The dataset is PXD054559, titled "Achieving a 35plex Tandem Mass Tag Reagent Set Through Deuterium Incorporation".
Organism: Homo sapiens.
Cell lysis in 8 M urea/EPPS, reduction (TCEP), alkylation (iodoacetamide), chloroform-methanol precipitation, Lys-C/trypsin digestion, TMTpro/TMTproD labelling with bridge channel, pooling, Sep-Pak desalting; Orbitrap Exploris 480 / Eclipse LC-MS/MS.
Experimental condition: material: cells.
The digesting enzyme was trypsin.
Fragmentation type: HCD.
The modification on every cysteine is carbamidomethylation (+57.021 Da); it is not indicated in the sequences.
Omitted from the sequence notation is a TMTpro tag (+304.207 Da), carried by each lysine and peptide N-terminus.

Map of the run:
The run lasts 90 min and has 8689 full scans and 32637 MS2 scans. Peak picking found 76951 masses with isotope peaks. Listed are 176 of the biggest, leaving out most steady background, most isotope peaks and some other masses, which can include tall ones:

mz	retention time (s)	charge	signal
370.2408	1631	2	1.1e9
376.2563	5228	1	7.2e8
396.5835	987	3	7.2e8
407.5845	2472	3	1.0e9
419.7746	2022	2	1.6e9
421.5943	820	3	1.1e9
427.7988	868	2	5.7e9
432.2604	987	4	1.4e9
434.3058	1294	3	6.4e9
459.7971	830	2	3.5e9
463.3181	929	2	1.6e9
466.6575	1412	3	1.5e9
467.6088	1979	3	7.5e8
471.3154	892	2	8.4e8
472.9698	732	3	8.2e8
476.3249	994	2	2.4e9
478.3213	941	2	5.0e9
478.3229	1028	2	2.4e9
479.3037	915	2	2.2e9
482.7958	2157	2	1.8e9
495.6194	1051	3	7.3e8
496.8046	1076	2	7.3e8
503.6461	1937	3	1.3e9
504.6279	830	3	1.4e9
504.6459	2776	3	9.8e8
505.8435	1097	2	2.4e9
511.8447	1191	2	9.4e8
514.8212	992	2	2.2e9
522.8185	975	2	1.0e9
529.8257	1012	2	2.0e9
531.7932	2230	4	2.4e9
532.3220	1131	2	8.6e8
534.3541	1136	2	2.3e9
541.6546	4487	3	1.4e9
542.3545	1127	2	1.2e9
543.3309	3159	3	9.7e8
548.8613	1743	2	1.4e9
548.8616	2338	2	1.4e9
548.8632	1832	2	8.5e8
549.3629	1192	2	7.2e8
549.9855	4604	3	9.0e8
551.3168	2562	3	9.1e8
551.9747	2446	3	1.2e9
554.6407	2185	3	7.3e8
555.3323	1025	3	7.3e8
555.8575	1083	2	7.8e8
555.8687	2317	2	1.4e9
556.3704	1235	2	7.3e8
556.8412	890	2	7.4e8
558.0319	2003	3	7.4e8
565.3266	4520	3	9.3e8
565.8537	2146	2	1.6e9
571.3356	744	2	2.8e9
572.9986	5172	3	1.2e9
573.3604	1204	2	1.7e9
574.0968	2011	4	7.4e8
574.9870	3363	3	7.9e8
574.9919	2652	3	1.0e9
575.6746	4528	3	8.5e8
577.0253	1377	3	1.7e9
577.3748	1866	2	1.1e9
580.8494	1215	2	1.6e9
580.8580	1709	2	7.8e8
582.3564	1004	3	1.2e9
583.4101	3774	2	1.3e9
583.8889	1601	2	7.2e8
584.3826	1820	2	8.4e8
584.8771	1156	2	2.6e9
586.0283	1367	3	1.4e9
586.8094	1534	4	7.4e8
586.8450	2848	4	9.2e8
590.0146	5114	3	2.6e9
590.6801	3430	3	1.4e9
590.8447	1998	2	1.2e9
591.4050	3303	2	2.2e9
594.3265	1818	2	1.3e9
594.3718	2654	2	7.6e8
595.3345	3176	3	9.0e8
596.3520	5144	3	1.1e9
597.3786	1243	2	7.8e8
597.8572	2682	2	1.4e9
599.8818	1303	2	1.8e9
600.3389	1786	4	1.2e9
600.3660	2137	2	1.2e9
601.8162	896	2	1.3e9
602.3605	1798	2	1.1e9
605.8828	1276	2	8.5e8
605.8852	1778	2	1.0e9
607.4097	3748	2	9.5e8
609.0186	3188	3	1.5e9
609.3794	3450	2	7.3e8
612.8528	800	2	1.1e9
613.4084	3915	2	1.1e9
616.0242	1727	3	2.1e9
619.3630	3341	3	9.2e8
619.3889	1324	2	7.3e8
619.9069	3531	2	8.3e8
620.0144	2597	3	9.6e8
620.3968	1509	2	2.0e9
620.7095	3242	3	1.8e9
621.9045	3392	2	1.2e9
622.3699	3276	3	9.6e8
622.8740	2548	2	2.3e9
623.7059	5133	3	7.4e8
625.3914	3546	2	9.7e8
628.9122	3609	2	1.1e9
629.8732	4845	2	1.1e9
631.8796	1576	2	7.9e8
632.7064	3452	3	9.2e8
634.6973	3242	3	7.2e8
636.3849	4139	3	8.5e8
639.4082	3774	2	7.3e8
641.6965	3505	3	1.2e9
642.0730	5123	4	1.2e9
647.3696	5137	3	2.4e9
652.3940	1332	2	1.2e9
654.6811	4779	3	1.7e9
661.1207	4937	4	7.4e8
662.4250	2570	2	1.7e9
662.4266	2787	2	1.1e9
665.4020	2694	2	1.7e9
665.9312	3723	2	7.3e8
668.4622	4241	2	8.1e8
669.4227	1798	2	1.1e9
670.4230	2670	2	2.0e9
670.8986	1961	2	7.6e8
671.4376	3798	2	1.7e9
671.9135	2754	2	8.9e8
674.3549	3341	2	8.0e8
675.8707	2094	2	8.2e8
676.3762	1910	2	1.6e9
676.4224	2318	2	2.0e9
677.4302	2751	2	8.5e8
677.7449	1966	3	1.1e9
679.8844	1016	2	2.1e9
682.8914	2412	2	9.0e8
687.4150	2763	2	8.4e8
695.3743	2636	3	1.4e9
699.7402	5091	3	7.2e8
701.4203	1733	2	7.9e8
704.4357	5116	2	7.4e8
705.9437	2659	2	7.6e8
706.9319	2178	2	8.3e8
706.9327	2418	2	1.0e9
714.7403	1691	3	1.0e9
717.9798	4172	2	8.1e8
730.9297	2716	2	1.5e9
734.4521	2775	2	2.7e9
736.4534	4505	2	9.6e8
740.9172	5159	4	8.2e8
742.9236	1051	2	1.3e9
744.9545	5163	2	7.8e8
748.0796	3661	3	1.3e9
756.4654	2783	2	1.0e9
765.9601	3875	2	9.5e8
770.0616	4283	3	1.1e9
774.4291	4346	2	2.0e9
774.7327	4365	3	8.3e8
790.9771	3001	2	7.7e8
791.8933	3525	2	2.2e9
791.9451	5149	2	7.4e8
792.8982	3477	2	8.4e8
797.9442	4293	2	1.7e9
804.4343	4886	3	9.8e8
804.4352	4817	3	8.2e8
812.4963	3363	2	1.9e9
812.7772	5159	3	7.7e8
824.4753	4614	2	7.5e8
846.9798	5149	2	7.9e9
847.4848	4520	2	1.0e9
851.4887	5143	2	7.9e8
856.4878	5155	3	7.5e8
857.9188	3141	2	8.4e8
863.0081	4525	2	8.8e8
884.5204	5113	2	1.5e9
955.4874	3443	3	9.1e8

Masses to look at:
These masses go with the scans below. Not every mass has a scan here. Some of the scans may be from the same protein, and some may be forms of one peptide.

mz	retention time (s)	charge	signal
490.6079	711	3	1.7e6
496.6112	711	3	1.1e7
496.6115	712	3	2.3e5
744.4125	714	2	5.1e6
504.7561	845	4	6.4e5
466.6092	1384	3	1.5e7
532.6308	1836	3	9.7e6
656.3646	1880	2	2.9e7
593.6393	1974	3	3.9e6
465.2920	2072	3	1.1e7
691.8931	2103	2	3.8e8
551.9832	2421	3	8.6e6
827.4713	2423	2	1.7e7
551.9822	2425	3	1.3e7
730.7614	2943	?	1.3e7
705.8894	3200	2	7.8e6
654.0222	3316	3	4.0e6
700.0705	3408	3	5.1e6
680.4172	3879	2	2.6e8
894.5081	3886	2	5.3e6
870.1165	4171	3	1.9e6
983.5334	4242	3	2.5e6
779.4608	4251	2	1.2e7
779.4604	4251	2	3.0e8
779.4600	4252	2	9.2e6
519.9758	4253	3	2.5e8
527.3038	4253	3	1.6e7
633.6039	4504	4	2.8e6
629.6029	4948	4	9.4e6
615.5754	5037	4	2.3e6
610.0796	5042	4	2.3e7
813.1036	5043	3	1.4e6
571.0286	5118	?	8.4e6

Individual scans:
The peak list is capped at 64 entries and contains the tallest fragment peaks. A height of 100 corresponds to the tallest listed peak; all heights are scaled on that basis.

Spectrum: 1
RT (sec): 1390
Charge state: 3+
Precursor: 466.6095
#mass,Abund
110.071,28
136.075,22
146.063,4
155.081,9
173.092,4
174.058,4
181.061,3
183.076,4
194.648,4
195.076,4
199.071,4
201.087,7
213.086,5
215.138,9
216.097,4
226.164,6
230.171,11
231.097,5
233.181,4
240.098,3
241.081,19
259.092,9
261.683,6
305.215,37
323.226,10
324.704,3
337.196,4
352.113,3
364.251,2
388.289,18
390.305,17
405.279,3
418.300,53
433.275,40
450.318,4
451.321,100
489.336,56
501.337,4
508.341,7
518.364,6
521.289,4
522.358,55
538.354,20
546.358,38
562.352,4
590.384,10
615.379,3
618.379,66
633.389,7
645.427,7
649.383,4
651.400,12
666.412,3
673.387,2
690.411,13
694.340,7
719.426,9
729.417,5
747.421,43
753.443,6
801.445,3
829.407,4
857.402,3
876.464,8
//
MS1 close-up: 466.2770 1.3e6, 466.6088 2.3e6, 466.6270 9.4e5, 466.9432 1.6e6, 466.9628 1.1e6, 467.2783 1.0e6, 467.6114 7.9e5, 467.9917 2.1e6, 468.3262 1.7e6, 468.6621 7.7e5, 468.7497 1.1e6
Sequences that fit:
  IAEEEAK (prob. 0.95)
Source protein: Ribosomal RNA-processing protein 7 homolog A (RRP7A, Q9Y3A4) (or a close relative)
Peak annotations: 173.092 is AE-CO internal, 183.076 is AE-H2O internal, 201.087 is AE internal, 226.164 is y1 2+, 231.097 is EE-CO internal, 241.081 is EE-H2O internal, 259.092 is EE internal, 261.683 is y2 2+, 305.215 is tag ion, 390.305 is a1, 418.300 is b1, 451.321 is y1, 489.336 is b2, 522.358 is y2, 590.384 is a3, 618.379 is b3, 633.389 is y3-H2O, 651.400 is y3, 719.426 is a4, 729.417 is b4-H2O, 747.421 is b4, 876.464 is b5

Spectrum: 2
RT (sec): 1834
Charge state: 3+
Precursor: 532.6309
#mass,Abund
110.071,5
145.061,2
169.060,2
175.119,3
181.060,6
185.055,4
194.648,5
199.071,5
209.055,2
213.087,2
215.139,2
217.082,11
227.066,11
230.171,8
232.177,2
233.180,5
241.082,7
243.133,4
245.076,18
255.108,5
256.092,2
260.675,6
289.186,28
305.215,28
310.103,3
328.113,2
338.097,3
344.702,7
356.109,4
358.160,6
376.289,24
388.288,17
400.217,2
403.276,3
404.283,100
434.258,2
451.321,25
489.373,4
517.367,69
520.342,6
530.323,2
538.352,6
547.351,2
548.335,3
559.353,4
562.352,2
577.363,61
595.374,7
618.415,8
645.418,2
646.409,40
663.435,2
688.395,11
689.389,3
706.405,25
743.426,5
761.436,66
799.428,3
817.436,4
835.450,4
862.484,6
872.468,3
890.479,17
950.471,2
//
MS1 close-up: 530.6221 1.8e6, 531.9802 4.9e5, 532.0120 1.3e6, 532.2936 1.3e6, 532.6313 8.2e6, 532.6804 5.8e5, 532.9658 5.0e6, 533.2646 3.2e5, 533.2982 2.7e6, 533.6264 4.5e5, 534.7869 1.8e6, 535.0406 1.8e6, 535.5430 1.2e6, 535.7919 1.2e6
Sequences that fit: no confident match

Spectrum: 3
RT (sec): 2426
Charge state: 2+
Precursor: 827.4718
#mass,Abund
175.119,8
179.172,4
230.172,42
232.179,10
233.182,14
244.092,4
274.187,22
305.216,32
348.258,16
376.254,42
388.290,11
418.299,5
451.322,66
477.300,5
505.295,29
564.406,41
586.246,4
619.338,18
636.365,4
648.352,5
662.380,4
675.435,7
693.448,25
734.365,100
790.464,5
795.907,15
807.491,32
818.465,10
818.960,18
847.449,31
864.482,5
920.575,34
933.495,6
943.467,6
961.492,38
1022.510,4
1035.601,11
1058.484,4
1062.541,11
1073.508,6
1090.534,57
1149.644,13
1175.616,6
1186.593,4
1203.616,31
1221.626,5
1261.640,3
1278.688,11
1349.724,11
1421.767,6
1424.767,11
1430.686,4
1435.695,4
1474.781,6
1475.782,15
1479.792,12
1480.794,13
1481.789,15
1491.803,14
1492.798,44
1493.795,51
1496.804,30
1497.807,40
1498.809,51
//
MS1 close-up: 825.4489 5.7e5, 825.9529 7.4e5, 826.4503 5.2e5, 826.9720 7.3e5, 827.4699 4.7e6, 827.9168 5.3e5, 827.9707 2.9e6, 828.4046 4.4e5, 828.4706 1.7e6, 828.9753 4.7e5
Sequences that fit:
  AENDLNELK (prob. 0.99)
Source protein: WD repeat-containing protein 26 (WDR26, Q9H7D7)
Peak annotations: 244.092 is EN internal, 305.216 is tag ion, 348.258 is a1, 376.254 is b1, 451.322 is y1, 477.300 is a2, 505.295 is b2, 564.406 is y2, 619.338 is b3, 675.435 is y3-H2O, 693.448 is y3, 734.365 is b4, 790.464 is y4-NH3, 807.491 is y4, 818.465 is prec-H2O 2+, 818.960 is prec-NH3 2+, 847.449 is b5, 920.575 is y5, 933.495 is a6, 961.492 is b6, 1035.601 is y6, 1062.541 is a7, 1073.508 is b7-NH3, 1090.534 is b7, 1149.644 is y7, 1186.593 is b8-NH3, 1203.616 is b8, 1278.688 is y8

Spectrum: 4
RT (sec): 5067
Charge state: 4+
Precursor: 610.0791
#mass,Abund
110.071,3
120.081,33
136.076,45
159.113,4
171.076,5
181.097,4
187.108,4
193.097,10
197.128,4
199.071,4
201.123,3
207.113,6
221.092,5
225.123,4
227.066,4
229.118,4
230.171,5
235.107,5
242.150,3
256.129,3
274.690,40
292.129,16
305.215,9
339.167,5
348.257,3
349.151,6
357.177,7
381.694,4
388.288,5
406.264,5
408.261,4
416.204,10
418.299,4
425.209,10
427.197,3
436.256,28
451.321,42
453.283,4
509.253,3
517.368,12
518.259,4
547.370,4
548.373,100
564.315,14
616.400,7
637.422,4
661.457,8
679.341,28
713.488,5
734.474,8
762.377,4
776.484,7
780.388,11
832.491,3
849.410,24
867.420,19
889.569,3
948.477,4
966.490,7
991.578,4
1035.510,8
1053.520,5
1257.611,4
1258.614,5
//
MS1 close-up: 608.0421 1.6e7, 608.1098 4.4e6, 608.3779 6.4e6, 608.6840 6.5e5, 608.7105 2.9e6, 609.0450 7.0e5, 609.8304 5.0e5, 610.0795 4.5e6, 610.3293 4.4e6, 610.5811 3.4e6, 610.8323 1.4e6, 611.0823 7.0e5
Sequences that fit:
  MQDTSVSFGYQLDLPK (prob. 0.99)
Source protein: Mitochondrial import receptor subunit TOM40 homolog (TOMM40, O96008)
Peak annotations: 120.081 is imm. F, 136.076 is imm. Y, 159.113 is SV-CO internal, 187.108 is SV internal, 193.097 is GY-CO internal, 201.123 is LD-CO internal, 207.113 is SF-CO internal, 221.092 is GY internal, 229.118 is LD internal, 235.107 is SF internal, 242.150 is QL internal, 274.690 is y2 2+, 292.129 is YQ internal, 305.215 is tag ion, 349.151 is GYQ internal, 357.177 is QLD internal, 408.261 is a1, 436.256 is b1, 451.321 is y1, 548.373 is y2, 564.315 is b2, 661.457 is y3, 679.341 is b3, 762.377 is b4-H2O, 776.484 is y4, 780.388 is b4, 849.410 is b5-H2O, 867.420 is b5, 889.569 is y5, 948.477 is b6-H2O, 966.490 is b6, 1035.510 is b7-H2O, 1053.520 is b7, 1257.611 is b9, 1258.614 is b9 isotope

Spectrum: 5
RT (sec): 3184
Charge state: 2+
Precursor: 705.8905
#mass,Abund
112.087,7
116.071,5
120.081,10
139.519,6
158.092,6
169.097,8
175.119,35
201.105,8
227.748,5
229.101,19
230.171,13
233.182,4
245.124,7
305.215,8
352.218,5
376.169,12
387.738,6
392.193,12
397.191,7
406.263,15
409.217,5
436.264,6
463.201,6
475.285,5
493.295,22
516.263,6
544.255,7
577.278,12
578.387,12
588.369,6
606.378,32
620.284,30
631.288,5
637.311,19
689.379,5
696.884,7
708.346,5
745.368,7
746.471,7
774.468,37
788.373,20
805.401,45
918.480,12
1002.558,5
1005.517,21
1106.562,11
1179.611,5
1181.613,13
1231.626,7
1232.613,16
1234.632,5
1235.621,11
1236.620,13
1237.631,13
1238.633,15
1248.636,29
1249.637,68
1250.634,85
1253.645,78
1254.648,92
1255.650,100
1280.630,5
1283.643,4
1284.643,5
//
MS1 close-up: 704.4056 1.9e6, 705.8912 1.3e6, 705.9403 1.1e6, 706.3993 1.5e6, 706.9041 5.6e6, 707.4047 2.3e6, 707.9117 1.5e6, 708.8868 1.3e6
Sequences that fit:
  TSLPAPMFSR (prob. 0.99)
Source protein: Oxysterol-binding protein-related protein 2 (OSBPL2, Q9H1P3)
Peak annotations: 112.087 is imm. R-NH3, 120.081 is imm. F, 158.092 is y1-NH3, 175.119 is y1, 245.124 is y2-NH3, 305.215 is tag ion, 376.169 is PMF internal, 392.193 is y3-NH3, 397.191 is PAPM internal, 406.263 is b1, 409.217 is y3, 463.201 is PMFS internal, 475.285 is b2-H2O, 493.295 is b2, 544.255 is PAPMF internal, 578.387 is a3, 588.369 is b3-H2O, 606.378 is b3, 620.284 is y5-NH3, 631.288 is PAPMFS internal, 637.311 is y5, 696.884 is prec-H2O 2+, 708.346 is y6, 746.471 is a5, 774.468 is b5, 788.373 is y7-NH3, 805.401 is y7, 918.480 is y8, 1002.558 is b7, 1005.517 is y9

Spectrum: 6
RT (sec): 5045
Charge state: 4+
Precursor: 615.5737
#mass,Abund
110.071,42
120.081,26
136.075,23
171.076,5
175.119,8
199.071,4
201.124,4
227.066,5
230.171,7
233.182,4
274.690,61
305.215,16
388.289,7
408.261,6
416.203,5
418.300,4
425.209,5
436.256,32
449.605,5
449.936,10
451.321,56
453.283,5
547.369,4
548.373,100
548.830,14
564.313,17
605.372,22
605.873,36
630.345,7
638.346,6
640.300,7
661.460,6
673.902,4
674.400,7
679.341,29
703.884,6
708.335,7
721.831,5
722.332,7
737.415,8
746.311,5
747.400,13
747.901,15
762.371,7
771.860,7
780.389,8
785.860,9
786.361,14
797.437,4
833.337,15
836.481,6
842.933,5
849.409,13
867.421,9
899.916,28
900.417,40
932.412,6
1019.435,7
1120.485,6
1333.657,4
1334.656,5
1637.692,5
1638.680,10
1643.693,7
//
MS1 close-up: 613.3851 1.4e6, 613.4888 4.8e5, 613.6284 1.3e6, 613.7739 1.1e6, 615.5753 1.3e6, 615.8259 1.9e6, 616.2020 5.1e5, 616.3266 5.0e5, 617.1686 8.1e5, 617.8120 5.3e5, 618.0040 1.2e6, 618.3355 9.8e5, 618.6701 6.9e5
Relative to scan 4, this peptide measures about 21.98 Da heavier. Recurring here: that scan's b2, b3, b4, b5, y1, y2, y2 2+ and y3.
Sequences that fit:
  MQDTSVSFGYQLDLPK plus a sodium ion in place of a proton (+21.982 Da), site not determined (prob. 0.90)
Source protein: Mitochondrial import receptor subunit TOM40 homolog (TOMM40, O96008)
Peak annotations: 120.081 is imm. F, 136.075 is imm. Y, 274.690 is y2 2+, 305.215 is tag ion, 408.261 is a1, 436.256 is b1, 451.321 is y1, 548.373 is y2, 564.313 is b2, 630.345 is y8 2+, 661.460 is y3, 679.341 is b3, 703.884 is y9 2+, 747.400 is y10 2+, 747.901 is y10 2+ isotope, 762.371 is b4-H2O, 780.389 is b4, 849.409 is b5-H2O, 867.421 is b5

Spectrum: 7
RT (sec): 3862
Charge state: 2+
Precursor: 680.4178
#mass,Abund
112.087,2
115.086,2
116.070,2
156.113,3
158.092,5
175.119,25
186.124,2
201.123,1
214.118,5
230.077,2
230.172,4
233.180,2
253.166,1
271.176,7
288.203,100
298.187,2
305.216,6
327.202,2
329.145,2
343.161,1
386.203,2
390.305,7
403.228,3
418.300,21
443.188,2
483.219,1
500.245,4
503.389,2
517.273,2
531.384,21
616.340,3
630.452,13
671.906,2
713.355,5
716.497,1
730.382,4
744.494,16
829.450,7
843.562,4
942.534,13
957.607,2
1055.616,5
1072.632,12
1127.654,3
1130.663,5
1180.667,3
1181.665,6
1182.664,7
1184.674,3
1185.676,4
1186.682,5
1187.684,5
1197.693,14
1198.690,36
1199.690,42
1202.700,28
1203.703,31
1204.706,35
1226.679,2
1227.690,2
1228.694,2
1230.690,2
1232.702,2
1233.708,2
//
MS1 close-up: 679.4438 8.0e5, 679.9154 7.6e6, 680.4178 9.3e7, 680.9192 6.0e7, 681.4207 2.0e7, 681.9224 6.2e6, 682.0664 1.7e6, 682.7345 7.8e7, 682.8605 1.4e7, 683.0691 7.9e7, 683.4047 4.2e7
Sequences that fit:
  LIVNVNDLR (prob. 0.99)
Source protein: DNA replication licensing factor MCM3 (MCM3, P25205)
Peak annotations: 112.087 is imm. R-NH3, 158.092 is y1-NH3, 175.119 is y1, 186.124 is VN-CO internal, 214.118 is VN internal, 230.077 is ND internal, 271.176 is y2-NH3, 288.203 is y2, 305.216 is tag ion, 327.202 is IVN internal, 329.145 is VND internal, 343.161 is NDL internal, 386.203 is y3-NH3, 390.305 is a1, 403.228 is y3, 418.300 is b1, 443.188 is NVND internal, 500.245 is y4-NH3, 503.389 is a2, 517.273 is y4, 531.384 is b2, 616.340 is y5, 630.452 is b3, 671.906 is prec-NH3 2+, 713.355 is y6-NH3, 716.497 is a4, 730.382 is y6, 744.494 is b4, 829.450 is y7, 843.562 is b5, 942.534 is y8, 957.607 is b6, 1055.616 is b7-NH3, 1072.632 is b7

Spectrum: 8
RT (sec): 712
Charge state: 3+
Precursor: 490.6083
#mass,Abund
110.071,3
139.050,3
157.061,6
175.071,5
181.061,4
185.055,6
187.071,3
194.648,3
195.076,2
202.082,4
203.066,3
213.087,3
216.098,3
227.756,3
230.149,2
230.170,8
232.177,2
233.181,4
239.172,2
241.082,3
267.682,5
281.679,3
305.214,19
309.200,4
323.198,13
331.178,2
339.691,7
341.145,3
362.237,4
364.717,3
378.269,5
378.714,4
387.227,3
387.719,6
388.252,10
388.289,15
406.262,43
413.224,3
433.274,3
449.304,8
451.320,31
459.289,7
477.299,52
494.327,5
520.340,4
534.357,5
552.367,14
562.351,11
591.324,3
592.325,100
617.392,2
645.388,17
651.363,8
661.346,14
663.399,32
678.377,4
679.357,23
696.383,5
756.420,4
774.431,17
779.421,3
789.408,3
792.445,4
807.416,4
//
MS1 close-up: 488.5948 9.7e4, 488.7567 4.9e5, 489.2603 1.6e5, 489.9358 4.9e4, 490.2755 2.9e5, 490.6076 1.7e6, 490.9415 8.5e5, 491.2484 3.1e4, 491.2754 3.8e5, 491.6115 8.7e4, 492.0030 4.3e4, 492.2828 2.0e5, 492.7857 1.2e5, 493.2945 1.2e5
Sequences that fit:
  TADSQE(-h2o)TK (prob. 0.65)
  TADSQET(-h2o)K (prob. 0.25)
Source protein: DNA replication licensing factor MCM3 (MCM3, P25205)
Peak annotations for the leading candidate: 175.071 is DS-CO internal, 185.055 is DS-H2O internal, 187.071 is AD internal, 195.076 is E(-h2o)T-H2O internal, 203.066 is DS internal, 213.087 is E(-h2o)T internal, 216.098 is SQ internal, 267.682 is y2-H2O 2+, 305.214 is tag ion, 323.198 is y3-H2O 2+, 341.145 is QE(-h2o)T internal, 378.269 is a1, 387.227 is y4-H2O 2+, 387.719 is y4-NH3 2+, 406.262 is b1, 449.304 is a2, 451.320 is y1, 459.289 is b2-H2O, 477.299 is b2, 534.357 is y2-H2O, 552.367 is y2, 592.325 is b3, 645.388 is y3-H2O, 651.363 is a4, 661.346 is b4-H2O, 663.399 is y3, 679.357 is b4, 774.431 is y4-NH3, 779.421 is a5, 789.408 is b5-H2O, 807.416 is b5

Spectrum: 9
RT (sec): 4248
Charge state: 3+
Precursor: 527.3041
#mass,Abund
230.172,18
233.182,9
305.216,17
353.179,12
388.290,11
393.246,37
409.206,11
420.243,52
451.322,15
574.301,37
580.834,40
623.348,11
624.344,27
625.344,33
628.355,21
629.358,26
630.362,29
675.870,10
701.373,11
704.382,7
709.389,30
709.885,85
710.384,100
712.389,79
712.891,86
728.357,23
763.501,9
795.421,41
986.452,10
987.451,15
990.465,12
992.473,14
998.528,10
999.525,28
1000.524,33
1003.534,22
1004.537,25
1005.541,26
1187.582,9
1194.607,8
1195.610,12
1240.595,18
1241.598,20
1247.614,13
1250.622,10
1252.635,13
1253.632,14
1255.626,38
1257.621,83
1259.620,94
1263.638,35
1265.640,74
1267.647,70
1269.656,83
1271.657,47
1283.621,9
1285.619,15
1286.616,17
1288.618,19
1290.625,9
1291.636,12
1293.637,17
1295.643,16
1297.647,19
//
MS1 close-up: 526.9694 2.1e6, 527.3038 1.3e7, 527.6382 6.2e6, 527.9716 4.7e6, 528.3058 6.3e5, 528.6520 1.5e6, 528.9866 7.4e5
Sequences that fit: no reliable match

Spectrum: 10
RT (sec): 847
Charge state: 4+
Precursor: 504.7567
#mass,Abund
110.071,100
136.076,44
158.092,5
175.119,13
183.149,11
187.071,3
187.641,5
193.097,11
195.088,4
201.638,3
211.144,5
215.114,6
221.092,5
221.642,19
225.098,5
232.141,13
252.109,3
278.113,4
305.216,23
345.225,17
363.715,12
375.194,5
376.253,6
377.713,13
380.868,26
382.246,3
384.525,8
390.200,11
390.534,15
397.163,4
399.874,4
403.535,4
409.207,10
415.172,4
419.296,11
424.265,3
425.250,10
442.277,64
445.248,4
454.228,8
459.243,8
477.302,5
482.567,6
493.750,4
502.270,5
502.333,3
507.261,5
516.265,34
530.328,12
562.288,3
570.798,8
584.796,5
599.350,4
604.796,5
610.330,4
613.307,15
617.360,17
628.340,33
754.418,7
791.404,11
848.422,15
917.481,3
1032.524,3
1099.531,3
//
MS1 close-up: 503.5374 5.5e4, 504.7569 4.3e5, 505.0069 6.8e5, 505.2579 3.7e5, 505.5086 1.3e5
Sequences that fit:
  PQSHYNHGYGEPLGR (prob. 0.99)
Source protein: Palmitoyltransferase ZDHHC17 (ZDHHC17, Q8IUH5)
Peak annotations: 110.071 is imm. H, 136.076 is imm. Y, 158.092 is y1-NH3, 175.119 is y1, 183.149 is PL-CO internal, 187.071 is GE internal, 193.097 is GY-CO internal, 195.088 is HG internal, 211.144 is PL internal, 215.114 is y2-NH3, 221.092 is GY internal, 221.642 is y4 2+, 225.098 is SH internal, 232.141 is y2, 252.109 is NH internal, 278.113 is YN internal, 305.216 is tag ion, 345.225 is y3, 377.713 is b4 2+, 390.200 is b7 3+, 390.534 is b7 3+ isotope, 409.207 is b8 3+, 415.172 is HYN internal, 424.265 is y4-H2O, 425.250 is y4-NH3, 442.277 is y4, 459.243 is b5 2+, 482.567 is b10 3+, 502.333 is a2, 507.261 is b6-H2O 2+, 516.265 is b6 2+, 530.328 is b2, 584.796 is b7 2+, 599.350 is b3-H2O, 604.796 is b8-NH3 2+, 610.330 is y6-H2O, 613.307 is b8 2+, 617.360 is b3, 628.340 is y6, 754.418 is b4, 791.404 is y7, 848.422 is y8, 917.481 is b5, 1099.531 is y10

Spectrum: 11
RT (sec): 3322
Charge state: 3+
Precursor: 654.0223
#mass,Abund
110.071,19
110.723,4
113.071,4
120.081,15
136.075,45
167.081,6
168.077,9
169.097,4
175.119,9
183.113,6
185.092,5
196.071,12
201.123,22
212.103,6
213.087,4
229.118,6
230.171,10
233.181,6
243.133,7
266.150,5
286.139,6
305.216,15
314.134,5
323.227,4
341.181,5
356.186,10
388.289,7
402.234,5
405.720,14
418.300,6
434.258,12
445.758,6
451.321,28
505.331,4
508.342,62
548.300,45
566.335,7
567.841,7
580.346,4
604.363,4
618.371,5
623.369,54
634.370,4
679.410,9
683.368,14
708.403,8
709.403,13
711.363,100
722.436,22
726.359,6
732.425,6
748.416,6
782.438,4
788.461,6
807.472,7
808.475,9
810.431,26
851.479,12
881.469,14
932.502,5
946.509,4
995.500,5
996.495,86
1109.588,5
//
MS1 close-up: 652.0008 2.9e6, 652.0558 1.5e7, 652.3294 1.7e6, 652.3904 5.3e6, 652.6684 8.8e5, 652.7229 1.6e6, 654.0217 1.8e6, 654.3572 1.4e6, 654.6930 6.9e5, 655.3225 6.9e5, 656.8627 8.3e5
Sequences that fit:
  ENYVADIEVDGK (prob. 0.99)
Source protein: Transforming protein RhoA (RHOA, P61586) (or a close relative)
Peak annotations: 136.075 is imm. Y, 201.123 is DI-CO internal, 229.118 is DI internal, 243.133 is IE internal, 286.139 is VAD internal, 305.216 is tag ion, 434.258 is b1, 451.321 is y1, 508.342 is y2, 548.300 is b2, 623.369 is y3, 683.368 is a3, 711.363 is b3, 722.436 is y4, 782.438 is a4, 810.431 is b4, 851.479 is y5, 881.469 is b5, 996.495 is b6, 1109.588 is b7

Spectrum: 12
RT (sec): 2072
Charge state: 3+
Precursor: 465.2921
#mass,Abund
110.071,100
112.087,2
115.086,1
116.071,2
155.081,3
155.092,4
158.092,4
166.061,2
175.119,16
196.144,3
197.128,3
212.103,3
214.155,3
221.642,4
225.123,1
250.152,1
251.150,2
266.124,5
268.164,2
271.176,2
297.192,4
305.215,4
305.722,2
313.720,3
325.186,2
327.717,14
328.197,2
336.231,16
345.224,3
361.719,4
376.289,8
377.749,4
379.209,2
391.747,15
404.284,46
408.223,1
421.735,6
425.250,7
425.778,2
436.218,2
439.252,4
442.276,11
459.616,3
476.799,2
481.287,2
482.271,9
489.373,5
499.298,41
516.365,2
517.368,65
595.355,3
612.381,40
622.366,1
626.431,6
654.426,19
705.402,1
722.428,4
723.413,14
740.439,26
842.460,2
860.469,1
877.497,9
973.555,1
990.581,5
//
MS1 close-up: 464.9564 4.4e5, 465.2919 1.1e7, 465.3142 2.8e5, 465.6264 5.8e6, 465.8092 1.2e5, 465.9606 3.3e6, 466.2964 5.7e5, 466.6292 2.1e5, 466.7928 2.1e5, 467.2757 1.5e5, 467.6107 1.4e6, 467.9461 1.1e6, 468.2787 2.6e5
Sequences that fit:
  VIHQLGPGLR (prob. 0.99)
Source protein: Mitochondrial import receptor subunit TOM40 homolog (TOMM40, O96008)
Peak annotations: 110.071 is imm. H, 112.087 is imm. R-NH3, 155.081 is GP internal, 158.092 is y1-NH3, 175.119 is y1, 212.103 is GPG internal, 221.642 is y4 2+, 250.152 is y5 2+, 251.150 is IH internal, 266.124 is HQ internal, 268.164 is LGP internal, 271.176 is y2-NH3, 305.215 is tag ion, 325.186 is LGPG internal, 327.717 is b3 2+, 328.197 is y3-NH3, 345.224 is y3, 376.289 is a1, 379.209 is IHQ internal, 391.747 is b4 2+, 404.284 is b1, 425.250 is y4-NH3, 439.252 is y8 2+, 442.276 is y4, 459.616 is prec-NH3 3+, 476.799 is b6 2+, 482.271 is y5-NH3, 489.373 is a2, 499.298 is y5, 517.368 is b2, 595.355 is y6-NH3, 612.381 is y6, 626.431 is a3, 654.426 is b3, 723.413 is y7-NH3, 740.439 is y7, 860.469 is y8-NH3, 877.497 is y8, 973.555 is y9-NH3, 990.581 is y9

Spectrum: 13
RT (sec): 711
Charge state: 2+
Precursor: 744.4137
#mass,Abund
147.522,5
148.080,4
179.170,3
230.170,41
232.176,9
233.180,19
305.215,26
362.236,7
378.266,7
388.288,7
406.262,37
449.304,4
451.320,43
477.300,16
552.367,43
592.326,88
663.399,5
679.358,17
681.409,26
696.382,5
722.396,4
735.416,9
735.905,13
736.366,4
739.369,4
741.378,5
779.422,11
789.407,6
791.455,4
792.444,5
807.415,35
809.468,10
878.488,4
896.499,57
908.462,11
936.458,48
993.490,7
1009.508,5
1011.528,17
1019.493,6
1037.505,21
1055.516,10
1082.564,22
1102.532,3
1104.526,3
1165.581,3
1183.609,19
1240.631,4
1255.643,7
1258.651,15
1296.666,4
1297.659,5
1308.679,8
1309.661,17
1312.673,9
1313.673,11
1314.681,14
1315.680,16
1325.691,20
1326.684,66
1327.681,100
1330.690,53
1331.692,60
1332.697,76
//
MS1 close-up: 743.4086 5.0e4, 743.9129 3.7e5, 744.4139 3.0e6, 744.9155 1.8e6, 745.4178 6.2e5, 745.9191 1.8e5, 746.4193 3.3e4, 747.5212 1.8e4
Sequences that fit:
  TADSQETK (prob. 0.99)
Source protein: DNA replication licensing factor MCM3 (MCM3, P25205)
Peak annotations: 305.215 is tag ion, 378.266 is a1, 406.262 is b1, 449.304 is a2, 451.320 is y1, 477.300 is b2, 552.367 is y2, 592.326 is b3, 663.399 is y3-H2O, 679.358 is b4, 681.409 is y3, 735.905 is prec-NH3 2+, 779.422 is a5, 789.407 is b5-H2O, 791.455 is y4-H2O, 792.444 is y4-NH3, 807.415 is b5, 809.468 is y4, 878.488 is y5-H2O, 896.499 is y5, 908.462 is a6, 936.458 is b6, 1009.508 is a7, 1011.528 is y6, 1019.493 is b7-H2O, 1037.505 is b7, 1082.564 is y7

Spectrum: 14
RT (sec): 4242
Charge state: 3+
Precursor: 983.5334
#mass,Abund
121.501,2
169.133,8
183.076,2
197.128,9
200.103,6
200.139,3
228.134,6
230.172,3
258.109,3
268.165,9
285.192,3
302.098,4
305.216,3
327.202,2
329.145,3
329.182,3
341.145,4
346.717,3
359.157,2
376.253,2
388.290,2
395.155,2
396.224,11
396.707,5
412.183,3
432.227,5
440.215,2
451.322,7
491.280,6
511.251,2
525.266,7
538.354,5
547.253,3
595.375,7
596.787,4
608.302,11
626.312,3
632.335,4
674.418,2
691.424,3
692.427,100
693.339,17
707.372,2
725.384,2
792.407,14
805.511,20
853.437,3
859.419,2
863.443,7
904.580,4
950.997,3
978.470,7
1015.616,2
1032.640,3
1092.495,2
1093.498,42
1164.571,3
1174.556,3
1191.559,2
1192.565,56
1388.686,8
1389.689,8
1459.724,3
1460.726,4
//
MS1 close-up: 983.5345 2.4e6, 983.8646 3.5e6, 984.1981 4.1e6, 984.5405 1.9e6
Sequences that fit:
  ADSDVADDVPVAQETVQVIPGSK (prob. 0.99)
Source protein: Oxysterol-binding protein-related protein 2 (OSBPL2, Q9H1P3)
Peak annotations: 169.133 is VP-CO internal, 197.128 is VP internal, 200.103 is AQ internal, 200.139 is VQ-CO internal, 228.134 is VQ internal, 258.109 is QE internal, 268.165 is PVA internal, 302.098 is ADD internal, 305.216 is tag ion, 327.202 is VQV internal, 329.145 is AQE internal, 329.182 is TVQ internal, 341.145 is QET-H2O internal, 346.717 is y4 2+, 359.157 is QET internal, 376.253 is b1, 396.224 is PVAQ internal, 451.322 is y1, 491.280 is b2, 525.266 is PVAQE internal, 538.354 is y2, 595.375 is y3, 626.312 is PVAQET internal, 674.418 is y4-H2O, 692.427 is y4, 693.339 is b4, 792.407 is b5, 805.511 is y5, 863.443 is b6, 904.580 is y6, 978.470 is b7, 1015.616 is y7-NH3, 1032.640 is y7, 1093.498 is b8, 1164.571 is a9, 1174.556 is b9-H2O, 1192.565 is b9, 1388.686 is b11, 1389.689 is b11 isotope, 1459.724 is b12, 1460.726 is b12 isotope

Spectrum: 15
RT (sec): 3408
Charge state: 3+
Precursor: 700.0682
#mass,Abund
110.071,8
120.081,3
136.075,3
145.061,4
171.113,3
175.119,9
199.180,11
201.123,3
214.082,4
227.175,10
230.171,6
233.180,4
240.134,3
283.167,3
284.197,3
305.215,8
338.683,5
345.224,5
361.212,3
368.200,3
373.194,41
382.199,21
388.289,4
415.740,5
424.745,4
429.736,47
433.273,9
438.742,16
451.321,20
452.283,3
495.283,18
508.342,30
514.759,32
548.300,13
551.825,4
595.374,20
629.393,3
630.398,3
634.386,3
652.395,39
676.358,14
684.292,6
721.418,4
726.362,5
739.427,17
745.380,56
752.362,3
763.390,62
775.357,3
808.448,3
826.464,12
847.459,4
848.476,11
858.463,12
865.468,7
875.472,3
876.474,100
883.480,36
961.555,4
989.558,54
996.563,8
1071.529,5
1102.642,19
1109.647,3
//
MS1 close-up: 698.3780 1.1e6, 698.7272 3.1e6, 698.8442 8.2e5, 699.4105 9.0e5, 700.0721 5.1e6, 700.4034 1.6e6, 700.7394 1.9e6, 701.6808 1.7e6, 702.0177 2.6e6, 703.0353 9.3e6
Sequences that fit:
  QDQSIILLGSSGSGK (prob. 0.90)
Source protein: Unconventional myosin-XVIIIa (MYO18A, Q92614)
Peak annotations: 145.061 is GS internal, 171.113 is LG internal, 199.180 is II-CO internal, 201.123 is SI internal, 227.175 is II internal, 284.197 is LLG internal, 305.215 is tag ion, 361.212 is y5-H2O 2+, 433.273 is b1, 451.321 is y1, 508.342 is y2, 548.300 is b2, 595.374 is y3, 634.386 is y4-H2O, 652.395 is y4, 676.358 is b3, 721.418 is y5-H2O, 739.427 is y5, 745.380 is b4-H2O, 763.390 is b4, 808.448 is y6-H2O, 826.464 is y6, 848.476 is a5, 858.463 is b5-H2O, 865.468 is y7-H2O, 876.474 is b5, 883.480 is y7, 989.558 is b6, 996.563 is y8, 1102.642 is b7, 1109.647 is y9

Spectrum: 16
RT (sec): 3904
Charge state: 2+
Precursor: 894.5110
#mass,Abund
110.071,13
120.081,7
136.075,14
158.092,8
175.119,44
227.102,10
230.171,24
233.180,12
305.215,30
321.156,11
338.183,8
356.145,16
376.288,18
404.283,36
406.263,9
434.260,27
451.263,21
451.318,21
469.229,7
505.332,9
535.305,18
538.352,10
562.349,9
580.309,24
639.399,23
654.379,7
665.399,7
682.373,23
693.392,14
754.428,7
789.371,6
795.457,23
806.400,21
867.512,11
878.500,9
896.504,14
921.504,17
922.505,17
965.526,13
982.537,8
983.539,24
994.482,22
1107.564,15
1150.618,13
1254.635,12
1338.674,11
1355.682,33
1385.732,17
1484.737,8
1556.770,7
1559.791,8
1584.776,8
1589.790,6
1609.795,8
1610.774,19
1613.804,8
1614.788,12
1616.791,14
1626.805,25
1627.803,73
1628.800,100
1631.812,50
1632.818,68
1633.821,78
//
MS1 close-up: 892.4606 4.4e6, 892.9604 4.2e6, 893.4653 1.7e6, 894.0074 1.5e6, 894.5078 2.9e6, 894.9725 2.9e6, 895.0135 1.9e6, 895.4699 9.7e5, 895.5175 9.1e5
Sequences that fit:
  VTGMIDLDTSK (prob. 0.99)
Source protein: Oxysterol-binding protein-related protein 2 (OSBPL2, Q9H1P3)
Peak annotations: 305.215 is tag ion, 376.288 is a1, 404.283 is b1, 434.260 is y5 2+, 451.318 is y1, 505.332 is b2, 538.352 is y2, 562.349 is b3, 639.399 is y3, 665.399 is a4, 693.392 is b4, 754.428 is y4, 867.512 is y5, 921.504 is b6, 922.505 is b6 isotope, 982.537 is y6

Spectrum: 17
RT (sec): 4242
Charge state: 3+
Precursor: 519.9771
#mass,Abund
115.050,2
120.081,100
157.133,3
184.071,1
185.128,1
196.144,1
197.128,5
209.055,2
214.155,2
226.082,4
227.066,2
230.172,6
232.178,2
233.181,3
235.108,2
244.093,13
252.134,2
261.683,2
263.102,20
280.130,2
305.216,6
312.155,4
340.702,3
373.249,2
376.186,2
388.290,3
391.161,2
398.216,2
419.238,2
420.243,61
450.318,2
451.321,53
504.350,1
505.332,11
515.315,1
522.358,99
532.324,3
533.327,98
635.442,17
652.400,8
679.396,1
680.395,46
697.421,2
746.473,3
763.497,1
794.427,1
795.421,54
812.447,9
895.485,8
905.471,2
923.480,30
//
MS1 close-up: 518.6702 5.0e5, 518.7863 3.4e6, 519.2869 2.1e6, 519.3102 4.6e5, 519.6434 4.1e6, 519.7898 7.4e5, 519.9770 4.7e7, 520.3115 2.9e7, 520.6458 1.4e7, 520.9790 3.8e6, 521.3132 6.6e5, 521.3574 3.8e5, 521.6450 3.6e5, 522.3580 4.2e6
Sequences that fit:
  DIFDQLAK (prob. 0.99)
Source protein: DNA replication licensing factor MCM3 (MCM3, P25205)
Peak annotations: 120.081 is imm. F, 157.133 is LA-CO internal, 185.128 is LA internal, 235.108 is FD-CO internal, 244.093 is DQ internal, 261.683 is y2 2+, 263.102 is FD internal, 305.216 is tag ion, 376.186 is IFD internal, 391.161 is FDQ internal, 420.243 is b1, 451.321 is y1, 504.350 is y2-H2O, 505.332 is a2, 515.315 is b2-H2O, 522.358 is y2, 533.327 is b2, 635.442 is y3, 652.400 is a3, 680.395 is b3, 746.473 is y4-NH3, 763.497 is y4, 795.421 is b4, 895.485 is a5, 905.471 is b5-H2O, 923.480 is b5

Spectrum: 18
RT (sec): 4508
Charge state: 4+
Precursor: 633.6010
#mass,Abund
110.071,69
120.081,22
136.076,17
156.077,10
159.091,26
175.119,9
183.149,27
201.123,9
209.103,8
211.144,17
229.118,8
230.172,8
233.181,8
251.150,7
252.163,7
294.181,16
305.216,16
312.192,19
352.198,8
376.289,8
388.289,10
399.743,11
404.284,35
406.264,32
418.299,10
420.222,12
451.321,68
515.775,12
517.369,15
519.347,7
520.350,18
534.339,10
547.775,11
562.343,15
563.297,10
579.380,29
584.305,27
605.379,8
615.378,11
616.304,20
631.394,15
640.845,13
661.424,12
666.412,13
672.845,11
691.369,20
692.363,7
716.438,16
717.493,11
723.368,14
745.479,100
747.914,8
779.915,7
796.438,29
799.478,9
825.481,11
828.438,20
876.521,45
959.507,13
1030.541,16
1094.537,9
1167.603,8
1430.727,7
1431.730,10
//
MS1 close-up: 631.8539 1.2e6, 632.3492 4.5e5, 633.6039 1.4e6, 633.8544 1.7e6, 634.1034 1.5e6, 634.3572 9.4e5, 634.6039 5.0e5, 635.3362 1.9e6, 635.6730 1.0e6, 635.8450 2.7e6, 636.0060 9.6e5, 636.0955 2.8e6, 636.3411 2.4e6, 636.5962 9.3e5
Sequences that fit:
  VLDIMPLTLHACM(ox)HQK (prob. 0.99)
Source protein: ATP-dependent RNA helicase DDX24 (DDX24, Q9GZR7)
Peak annotations: 110.071 is imm. H, 183.149 is PL-CO internal, 201.123 is LD-CO internal, 209.103 is HA internal, 211.144 is PL internal, 229.118 is LD internal, 251.150 is LH internal, 294.181 is PLT-H2O internal, 305.216 is tag ion, 312.192 is PLT internal, 352.198 is TLH internal, 376.289 is a1, 404.284 is b1, 451.321 is y1, 515.775 is y6-CH4SO 2+, 517.369 is b2, 547.775 is y6 2+, 579.380 is y2, 584.305 is y7-CH4SO 2+, 616.304 is y7 2+, 640.845 is y8-CH4SO 2+, 672.845 is y8 2+, 691.369 is y9-CH4SO 2+, 716.438 is y3, 723.368 is y9 2+, 745.479 is b4, 747.914 is y10-CH4SO 2+, 779.915 is y10 2+, 796.438 is y11-CH4SO 2+, 799.478 is y4-CH4SO, 828.438 is y11 2+, 876.521 is b5, 959.507 is y5-CH4SO, 1030.541 is y6-CH4SO, 1094.537 is y6, 1167.603 is y7-CH4SO

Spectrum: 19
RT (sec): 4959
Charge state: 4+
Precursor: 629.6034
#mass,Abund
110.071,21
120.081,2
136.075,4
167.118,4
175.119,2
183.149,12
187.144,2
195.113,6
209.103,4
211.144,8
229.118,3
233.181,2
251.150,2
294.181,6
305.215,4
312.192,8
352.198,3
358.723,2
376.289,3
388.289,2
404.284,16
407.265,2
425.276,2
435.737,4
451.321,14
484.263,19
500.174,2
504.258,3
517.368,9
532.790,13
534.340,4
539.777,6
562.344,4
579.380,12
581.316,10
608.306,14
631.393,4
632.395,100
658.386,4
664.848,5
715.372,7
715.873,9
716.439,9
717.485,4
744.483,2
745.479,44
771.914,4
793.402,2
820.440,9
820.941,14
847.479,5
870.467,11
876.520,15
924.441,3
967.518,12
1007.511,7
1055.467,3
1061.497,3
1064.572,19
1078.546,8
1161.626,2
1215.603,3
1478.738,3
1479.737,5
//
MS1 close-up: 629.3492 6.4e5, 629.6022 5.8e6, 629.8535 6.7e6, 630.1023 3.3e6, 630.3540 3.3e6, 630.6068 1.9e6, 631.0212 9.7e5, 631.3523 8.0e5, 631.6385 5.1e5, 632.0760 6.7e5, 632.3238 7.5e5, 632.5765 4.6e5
Relative to scan 18, the neutral mass is about 15.99 Da lighter. Recurring here: that scan's b1, b2, b4, b5, y1, y2 and y3. Shifted by that mass, divided by the ion's charge: that scan's y6 to 1078.546, y6 2+ to 539.777, y7 2+ to 608.306, y8 2+ to 664.848, y9 2+ to 715.372.
Sequences that fit:
  VLDIMPLTLHACMHQK (prob. 0.99)
Source protein: ATP-dependent RNA helicase DDX24 (DDX24, Q9GZR7)
Peak annotations: 110.071 is imm. H, 183.149 is PL-CO internal, 209.103 is HA internal, 211.144 is PL internal, 229.118 is LD internal, 251.150 is LH internal, 294.181 is PLT-H2O internal, 305.215 is tag ion, 312.192 is PLT internal, 352.198 is TLH internal, 358.723 is y3 2+, 376.289 is a1, 404.284 is b1, 425.276 is PLTL internal, 451.321 is y1, 500.174 is HACM internal, 504.258 is y5 2+, 517.368 is b2, 539.777 is y6 2+, 579.380 is y2, 608.306 is y7 2+, 632.395 is b3, 664.848 is y8 2+, 715.372 is y9 2+, 715.873 is y9 2+ isotope, 716.439 is y3, 717.485 is a4, 745.479 is b4, 771.914 is y10 2+, 820.440 is y11 2+, 820.941 is y11 2+ isotope, 847.479 is y4, 876.520 is b5, 1007.511 is y5, 1078.546 is y6, 1215.603 is y7

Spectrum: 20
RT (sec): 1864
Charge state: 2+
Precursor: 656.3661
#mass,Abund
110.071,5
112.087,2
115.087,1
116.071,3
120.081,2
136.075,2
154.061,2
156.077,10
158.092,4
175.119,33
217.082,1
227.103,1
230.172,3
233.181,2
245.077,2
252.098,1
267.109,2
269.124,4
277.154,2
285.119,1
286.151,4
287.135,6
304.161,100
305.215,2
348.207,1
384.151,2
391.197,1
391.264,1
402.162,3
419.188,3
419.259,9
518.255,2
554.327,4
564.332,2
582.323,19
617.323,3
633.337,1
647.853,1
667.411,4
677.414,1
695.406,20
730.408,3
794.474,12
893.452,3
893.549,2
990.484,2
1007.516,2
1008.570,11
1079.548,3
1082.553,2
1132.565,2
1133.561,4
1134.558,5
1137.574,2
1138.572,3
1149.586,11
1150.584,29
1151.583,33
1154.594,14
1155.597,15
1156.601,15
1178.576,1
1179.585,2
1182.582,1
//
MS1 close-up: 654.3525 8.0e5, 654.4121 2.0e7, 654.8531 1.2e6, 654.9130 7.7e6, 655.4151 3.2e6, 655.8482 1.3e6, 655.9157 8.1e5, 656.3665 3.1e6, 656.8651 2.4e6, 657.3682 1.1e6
Sequences that fit:
  NYIVVDER (prob. 0.99)
Source protein: Unconventional myosin-XVIIIa (MYO18A, Q92614)
Peak annotations: 112.087 is imm. R-NH3, 136.075 is imm. Y, 158.092 is y1-NH3, 175.119 is y1, 217.082 is DE-CO internal, 245.077 is DE internal, 277.154 is YI internal, 286.151 is y2-H2O, 287.135 is y2-NH3, 304.161 is y2, 305.215 is tag ion, 391.264 is a1, 402.162 is y3-NH3, 419.188 is y3, 419.259 is b1, 518.255 is y4, 554.327 is a2, 582.323 is b2, 617.323 is y5, 647.853 is prec-NH3 2+, 667.411 is a3, 695.406 is b3, 730.408 is y6, 794.474 is b4, 893.549 is b5, 1008.570 is b6

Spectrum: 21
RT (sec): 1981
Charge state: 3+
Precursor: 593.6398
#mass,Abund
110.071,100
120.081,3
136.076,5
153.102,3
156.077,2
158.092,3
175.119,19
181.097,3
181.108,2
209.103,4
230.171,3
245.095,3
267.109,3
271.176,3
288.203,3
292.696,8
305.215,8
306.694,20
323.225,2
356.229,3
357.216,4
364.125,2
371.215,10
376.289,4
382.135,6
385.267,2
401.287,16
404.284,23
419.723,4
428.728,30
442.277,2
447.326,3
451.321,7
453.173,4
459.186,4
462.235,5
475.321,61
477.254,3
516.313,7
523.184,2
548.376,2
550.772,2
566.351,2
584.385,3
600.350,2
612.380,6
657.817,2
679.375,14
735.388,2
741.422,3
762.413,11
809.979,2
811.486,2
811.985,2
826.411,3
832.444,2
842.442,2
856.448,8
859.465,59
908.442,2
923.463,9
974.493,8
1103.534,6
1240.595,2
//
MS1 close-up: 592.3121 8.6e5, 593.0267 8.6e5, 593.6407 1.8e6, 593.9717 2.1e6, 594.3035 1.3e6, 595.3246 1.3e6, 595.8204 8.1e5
Sequences that fit:
  VAHEDPM(ox)YDIIR (prob. 0.99)
Source protein: Retinitis pigmentosa 9 protein (RP9, Q8TA86)
Peak annotations: 110.071 is imm. H, 136.076 is imm. Y, 158.092 is y1-NH3, 175.119 is y1, 181.108 is AH-CO internal, 209.103 is AH internal, 245.095 is PM(ox) internal, 267.109 is HE internal, 271.176 is y2-NH3, 288.203 is y2, 305.215 is tag ion, 306.694 is b3 2+, 364.125 is HED-H2O internal, 371.215 is b4 2+, 376.289 is a1, 382.135 is HED internal, 401.287 is y3, 404.284 is b1, 419.723 is b5-H2O 2+, 428.728 is b5 2+, 447.326 is a2, 453.173 is AHED internal, 462.235 is y7 2+, 475.321 is b2, 477.254 is b6 2+, 516.313 is y4, 523.184 is DPM(ox)Y internal, 550.772 is b7 2+, 584.385 is a3, 612.380 is b3, 679.375 is y5, 741.422 is b4, 762.413 is y6-CH4SO, 826.411 is y6, 856.448 is b5, 859.465 is y7-CH4SO, 923.463 is y7, 974.493 is y8-CH4SO, 1103.534 is y9-CH4SO, 1240.595 is y10-CH4SO

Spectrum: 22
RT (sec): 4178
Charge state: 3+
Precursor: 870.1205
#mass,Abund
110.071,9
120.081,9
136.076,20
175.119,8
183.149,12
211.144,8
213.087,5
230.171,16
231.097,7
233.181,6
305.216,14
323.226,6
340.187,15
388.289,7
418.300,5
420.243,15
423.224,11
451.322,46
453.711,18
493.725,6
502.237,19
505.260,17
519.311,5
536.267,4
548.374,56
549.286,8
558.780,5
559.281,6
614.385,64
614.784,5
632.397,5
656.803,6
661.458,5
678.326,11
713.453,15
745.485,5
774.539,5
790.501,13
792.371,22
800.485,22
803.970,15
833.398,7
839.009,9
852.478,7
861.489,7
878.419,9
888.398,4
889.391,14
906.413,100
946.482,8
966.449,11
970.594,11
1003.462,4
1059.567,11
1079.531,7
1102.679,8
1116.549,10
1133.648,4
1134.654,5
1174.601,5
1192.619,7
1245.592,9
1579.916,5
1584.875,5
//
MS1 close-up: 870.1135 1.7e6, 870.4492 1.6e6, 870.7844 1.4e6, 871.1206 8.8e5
Sequences that fit:
  DEENNPLETEYGLSVYK (prob. 0.90)
Source protein: DNA replication licensing factor MCM3 (MCM3, P25205)
Peak annotations: 136.076 is imm. Y, 183.149 is PL-CO internal, 211.144 is PL internal, 213.087 is ET-H2O internal, 231.097 is ET internal, 305.216 is tag ion, 340.187 is PLE internal, 420.243 is b1, 451.322 is y1, 549.286 is b2, 614.385 is y2, 678.326 is b3, 713.453 is y3, 792.371 is b4, 800.485 is y4, 878.419 is a5, 888.398 is b5-H2O, 889.391 is b5-NH3, 906.413 is b5, 970.594 is y6, 1003.462 is b6, 1116.549 is b7, 1133.648 is y7, 1134.654 is y7 isotope, 1245.592 is b8

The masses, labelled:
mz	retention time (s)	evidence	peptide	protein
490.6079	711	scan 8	TADSQE(-h2o)TK (site uncertain)	MCM3
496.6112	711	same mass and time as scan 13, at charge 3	TADSQETK	MCM3
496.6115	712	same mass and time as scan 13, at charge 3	TADSQETK	MCM3
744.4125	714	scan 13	TADSQETK	MCM3
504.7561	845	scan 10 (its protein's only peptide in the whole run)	PQSHYNHGYGEPLGR	ZDHHC17 (rests on one peptide)
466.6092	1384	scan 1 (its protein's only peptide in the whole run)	IAEEEAK	RRP7A (or a close relative) (rests on one peptide)
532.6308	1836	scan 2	not assigned	-
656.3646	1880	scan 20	NYIVVDER	MYO18A
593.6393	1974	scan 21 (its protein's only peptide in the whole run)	VAHEDPM(ox)YDIIR	RP9 (rests on one peptide)
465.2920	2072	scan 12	VIHQLGPGLR	TOMM40
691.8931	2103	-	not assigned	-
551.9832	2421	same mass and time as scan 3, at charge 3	AENDLNELK	WDR26
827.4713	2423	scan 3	AENDLNELK	WDR26
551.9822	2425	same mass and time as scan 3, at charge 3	AENDLNELK	WDR26
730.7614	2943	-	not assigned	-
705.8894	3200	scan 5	TSLPAPMFSR	OSBPL2
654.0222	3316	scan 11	ENYVADIEVDGK	RHOA (or a close relative)
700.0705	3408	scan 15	QDQSIILLGSSGSGK	MYO18A
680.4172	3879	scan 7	LIVNVNDLR	MCM3
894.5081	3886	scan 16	VTGMIDLDTSK	OSBPL2
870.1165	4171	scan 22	DEENNPLETEYGLSVYK	MCM3
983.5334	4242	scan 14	ADSDVADDVPVAQETVQVIPGSK	OSBPL2
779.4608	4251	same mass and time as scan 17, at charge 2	DIFDQLAK	MCM3
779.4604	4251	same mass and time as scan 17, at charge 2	DIFDQLAK	MCM3
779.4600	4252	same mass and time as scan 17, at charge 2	DIFDQLAK	MCM3
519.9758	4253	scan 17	DIFDQLAK	MCM3
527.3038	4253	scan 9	not assigned	-
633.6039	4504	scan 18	VLDIMPLTLHACM(ox)HQK	DDX24
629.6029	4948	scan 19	VLDIMPLTLHACMHQK	DDX24
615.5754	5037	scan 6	MQDTSVSFGYQLDLPK with a sodium ion in place of a proton (+21.982 Da) (unlocalised)	TOMM40
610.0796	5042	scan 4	MQDTSVSFGYQLDLPK	TOMM40
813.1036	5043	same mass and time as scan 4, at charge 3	MQDTSVSFGYQLDLPK	TOMM40
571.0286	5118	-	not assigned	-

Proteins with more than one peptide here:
- Scans 4, 6 and 12: 2 peptides of Mitochondrial import receptor subunit TOM40 homolog (TOMM40, O96008). These scans cover residues 164-173 and 294-309 of its 361 residues.
- Scans 5, 14 and 16: 3 peptides of Oxysterol-binding protein-related protein 2 (OSBPL2, Q9H1P3). These scans cover residues 30-40, 62-71 and 339-361 of its 480 residues.
- Scans 7, 8, 13, 17 and 22: 4 peptides of DNA replication licensing factor MCM3 (MCM3, P25205). These scans cover residues 47-55, 178-194, 294-301 and 725-732 of its 808 residues.
- Scans 15 and 20: 2 peptides of Unconventional myosin-XVIIIa (MYO18A, Q92614). These scans cover residues 490-504 and 1139-1146 of its 2054 residues.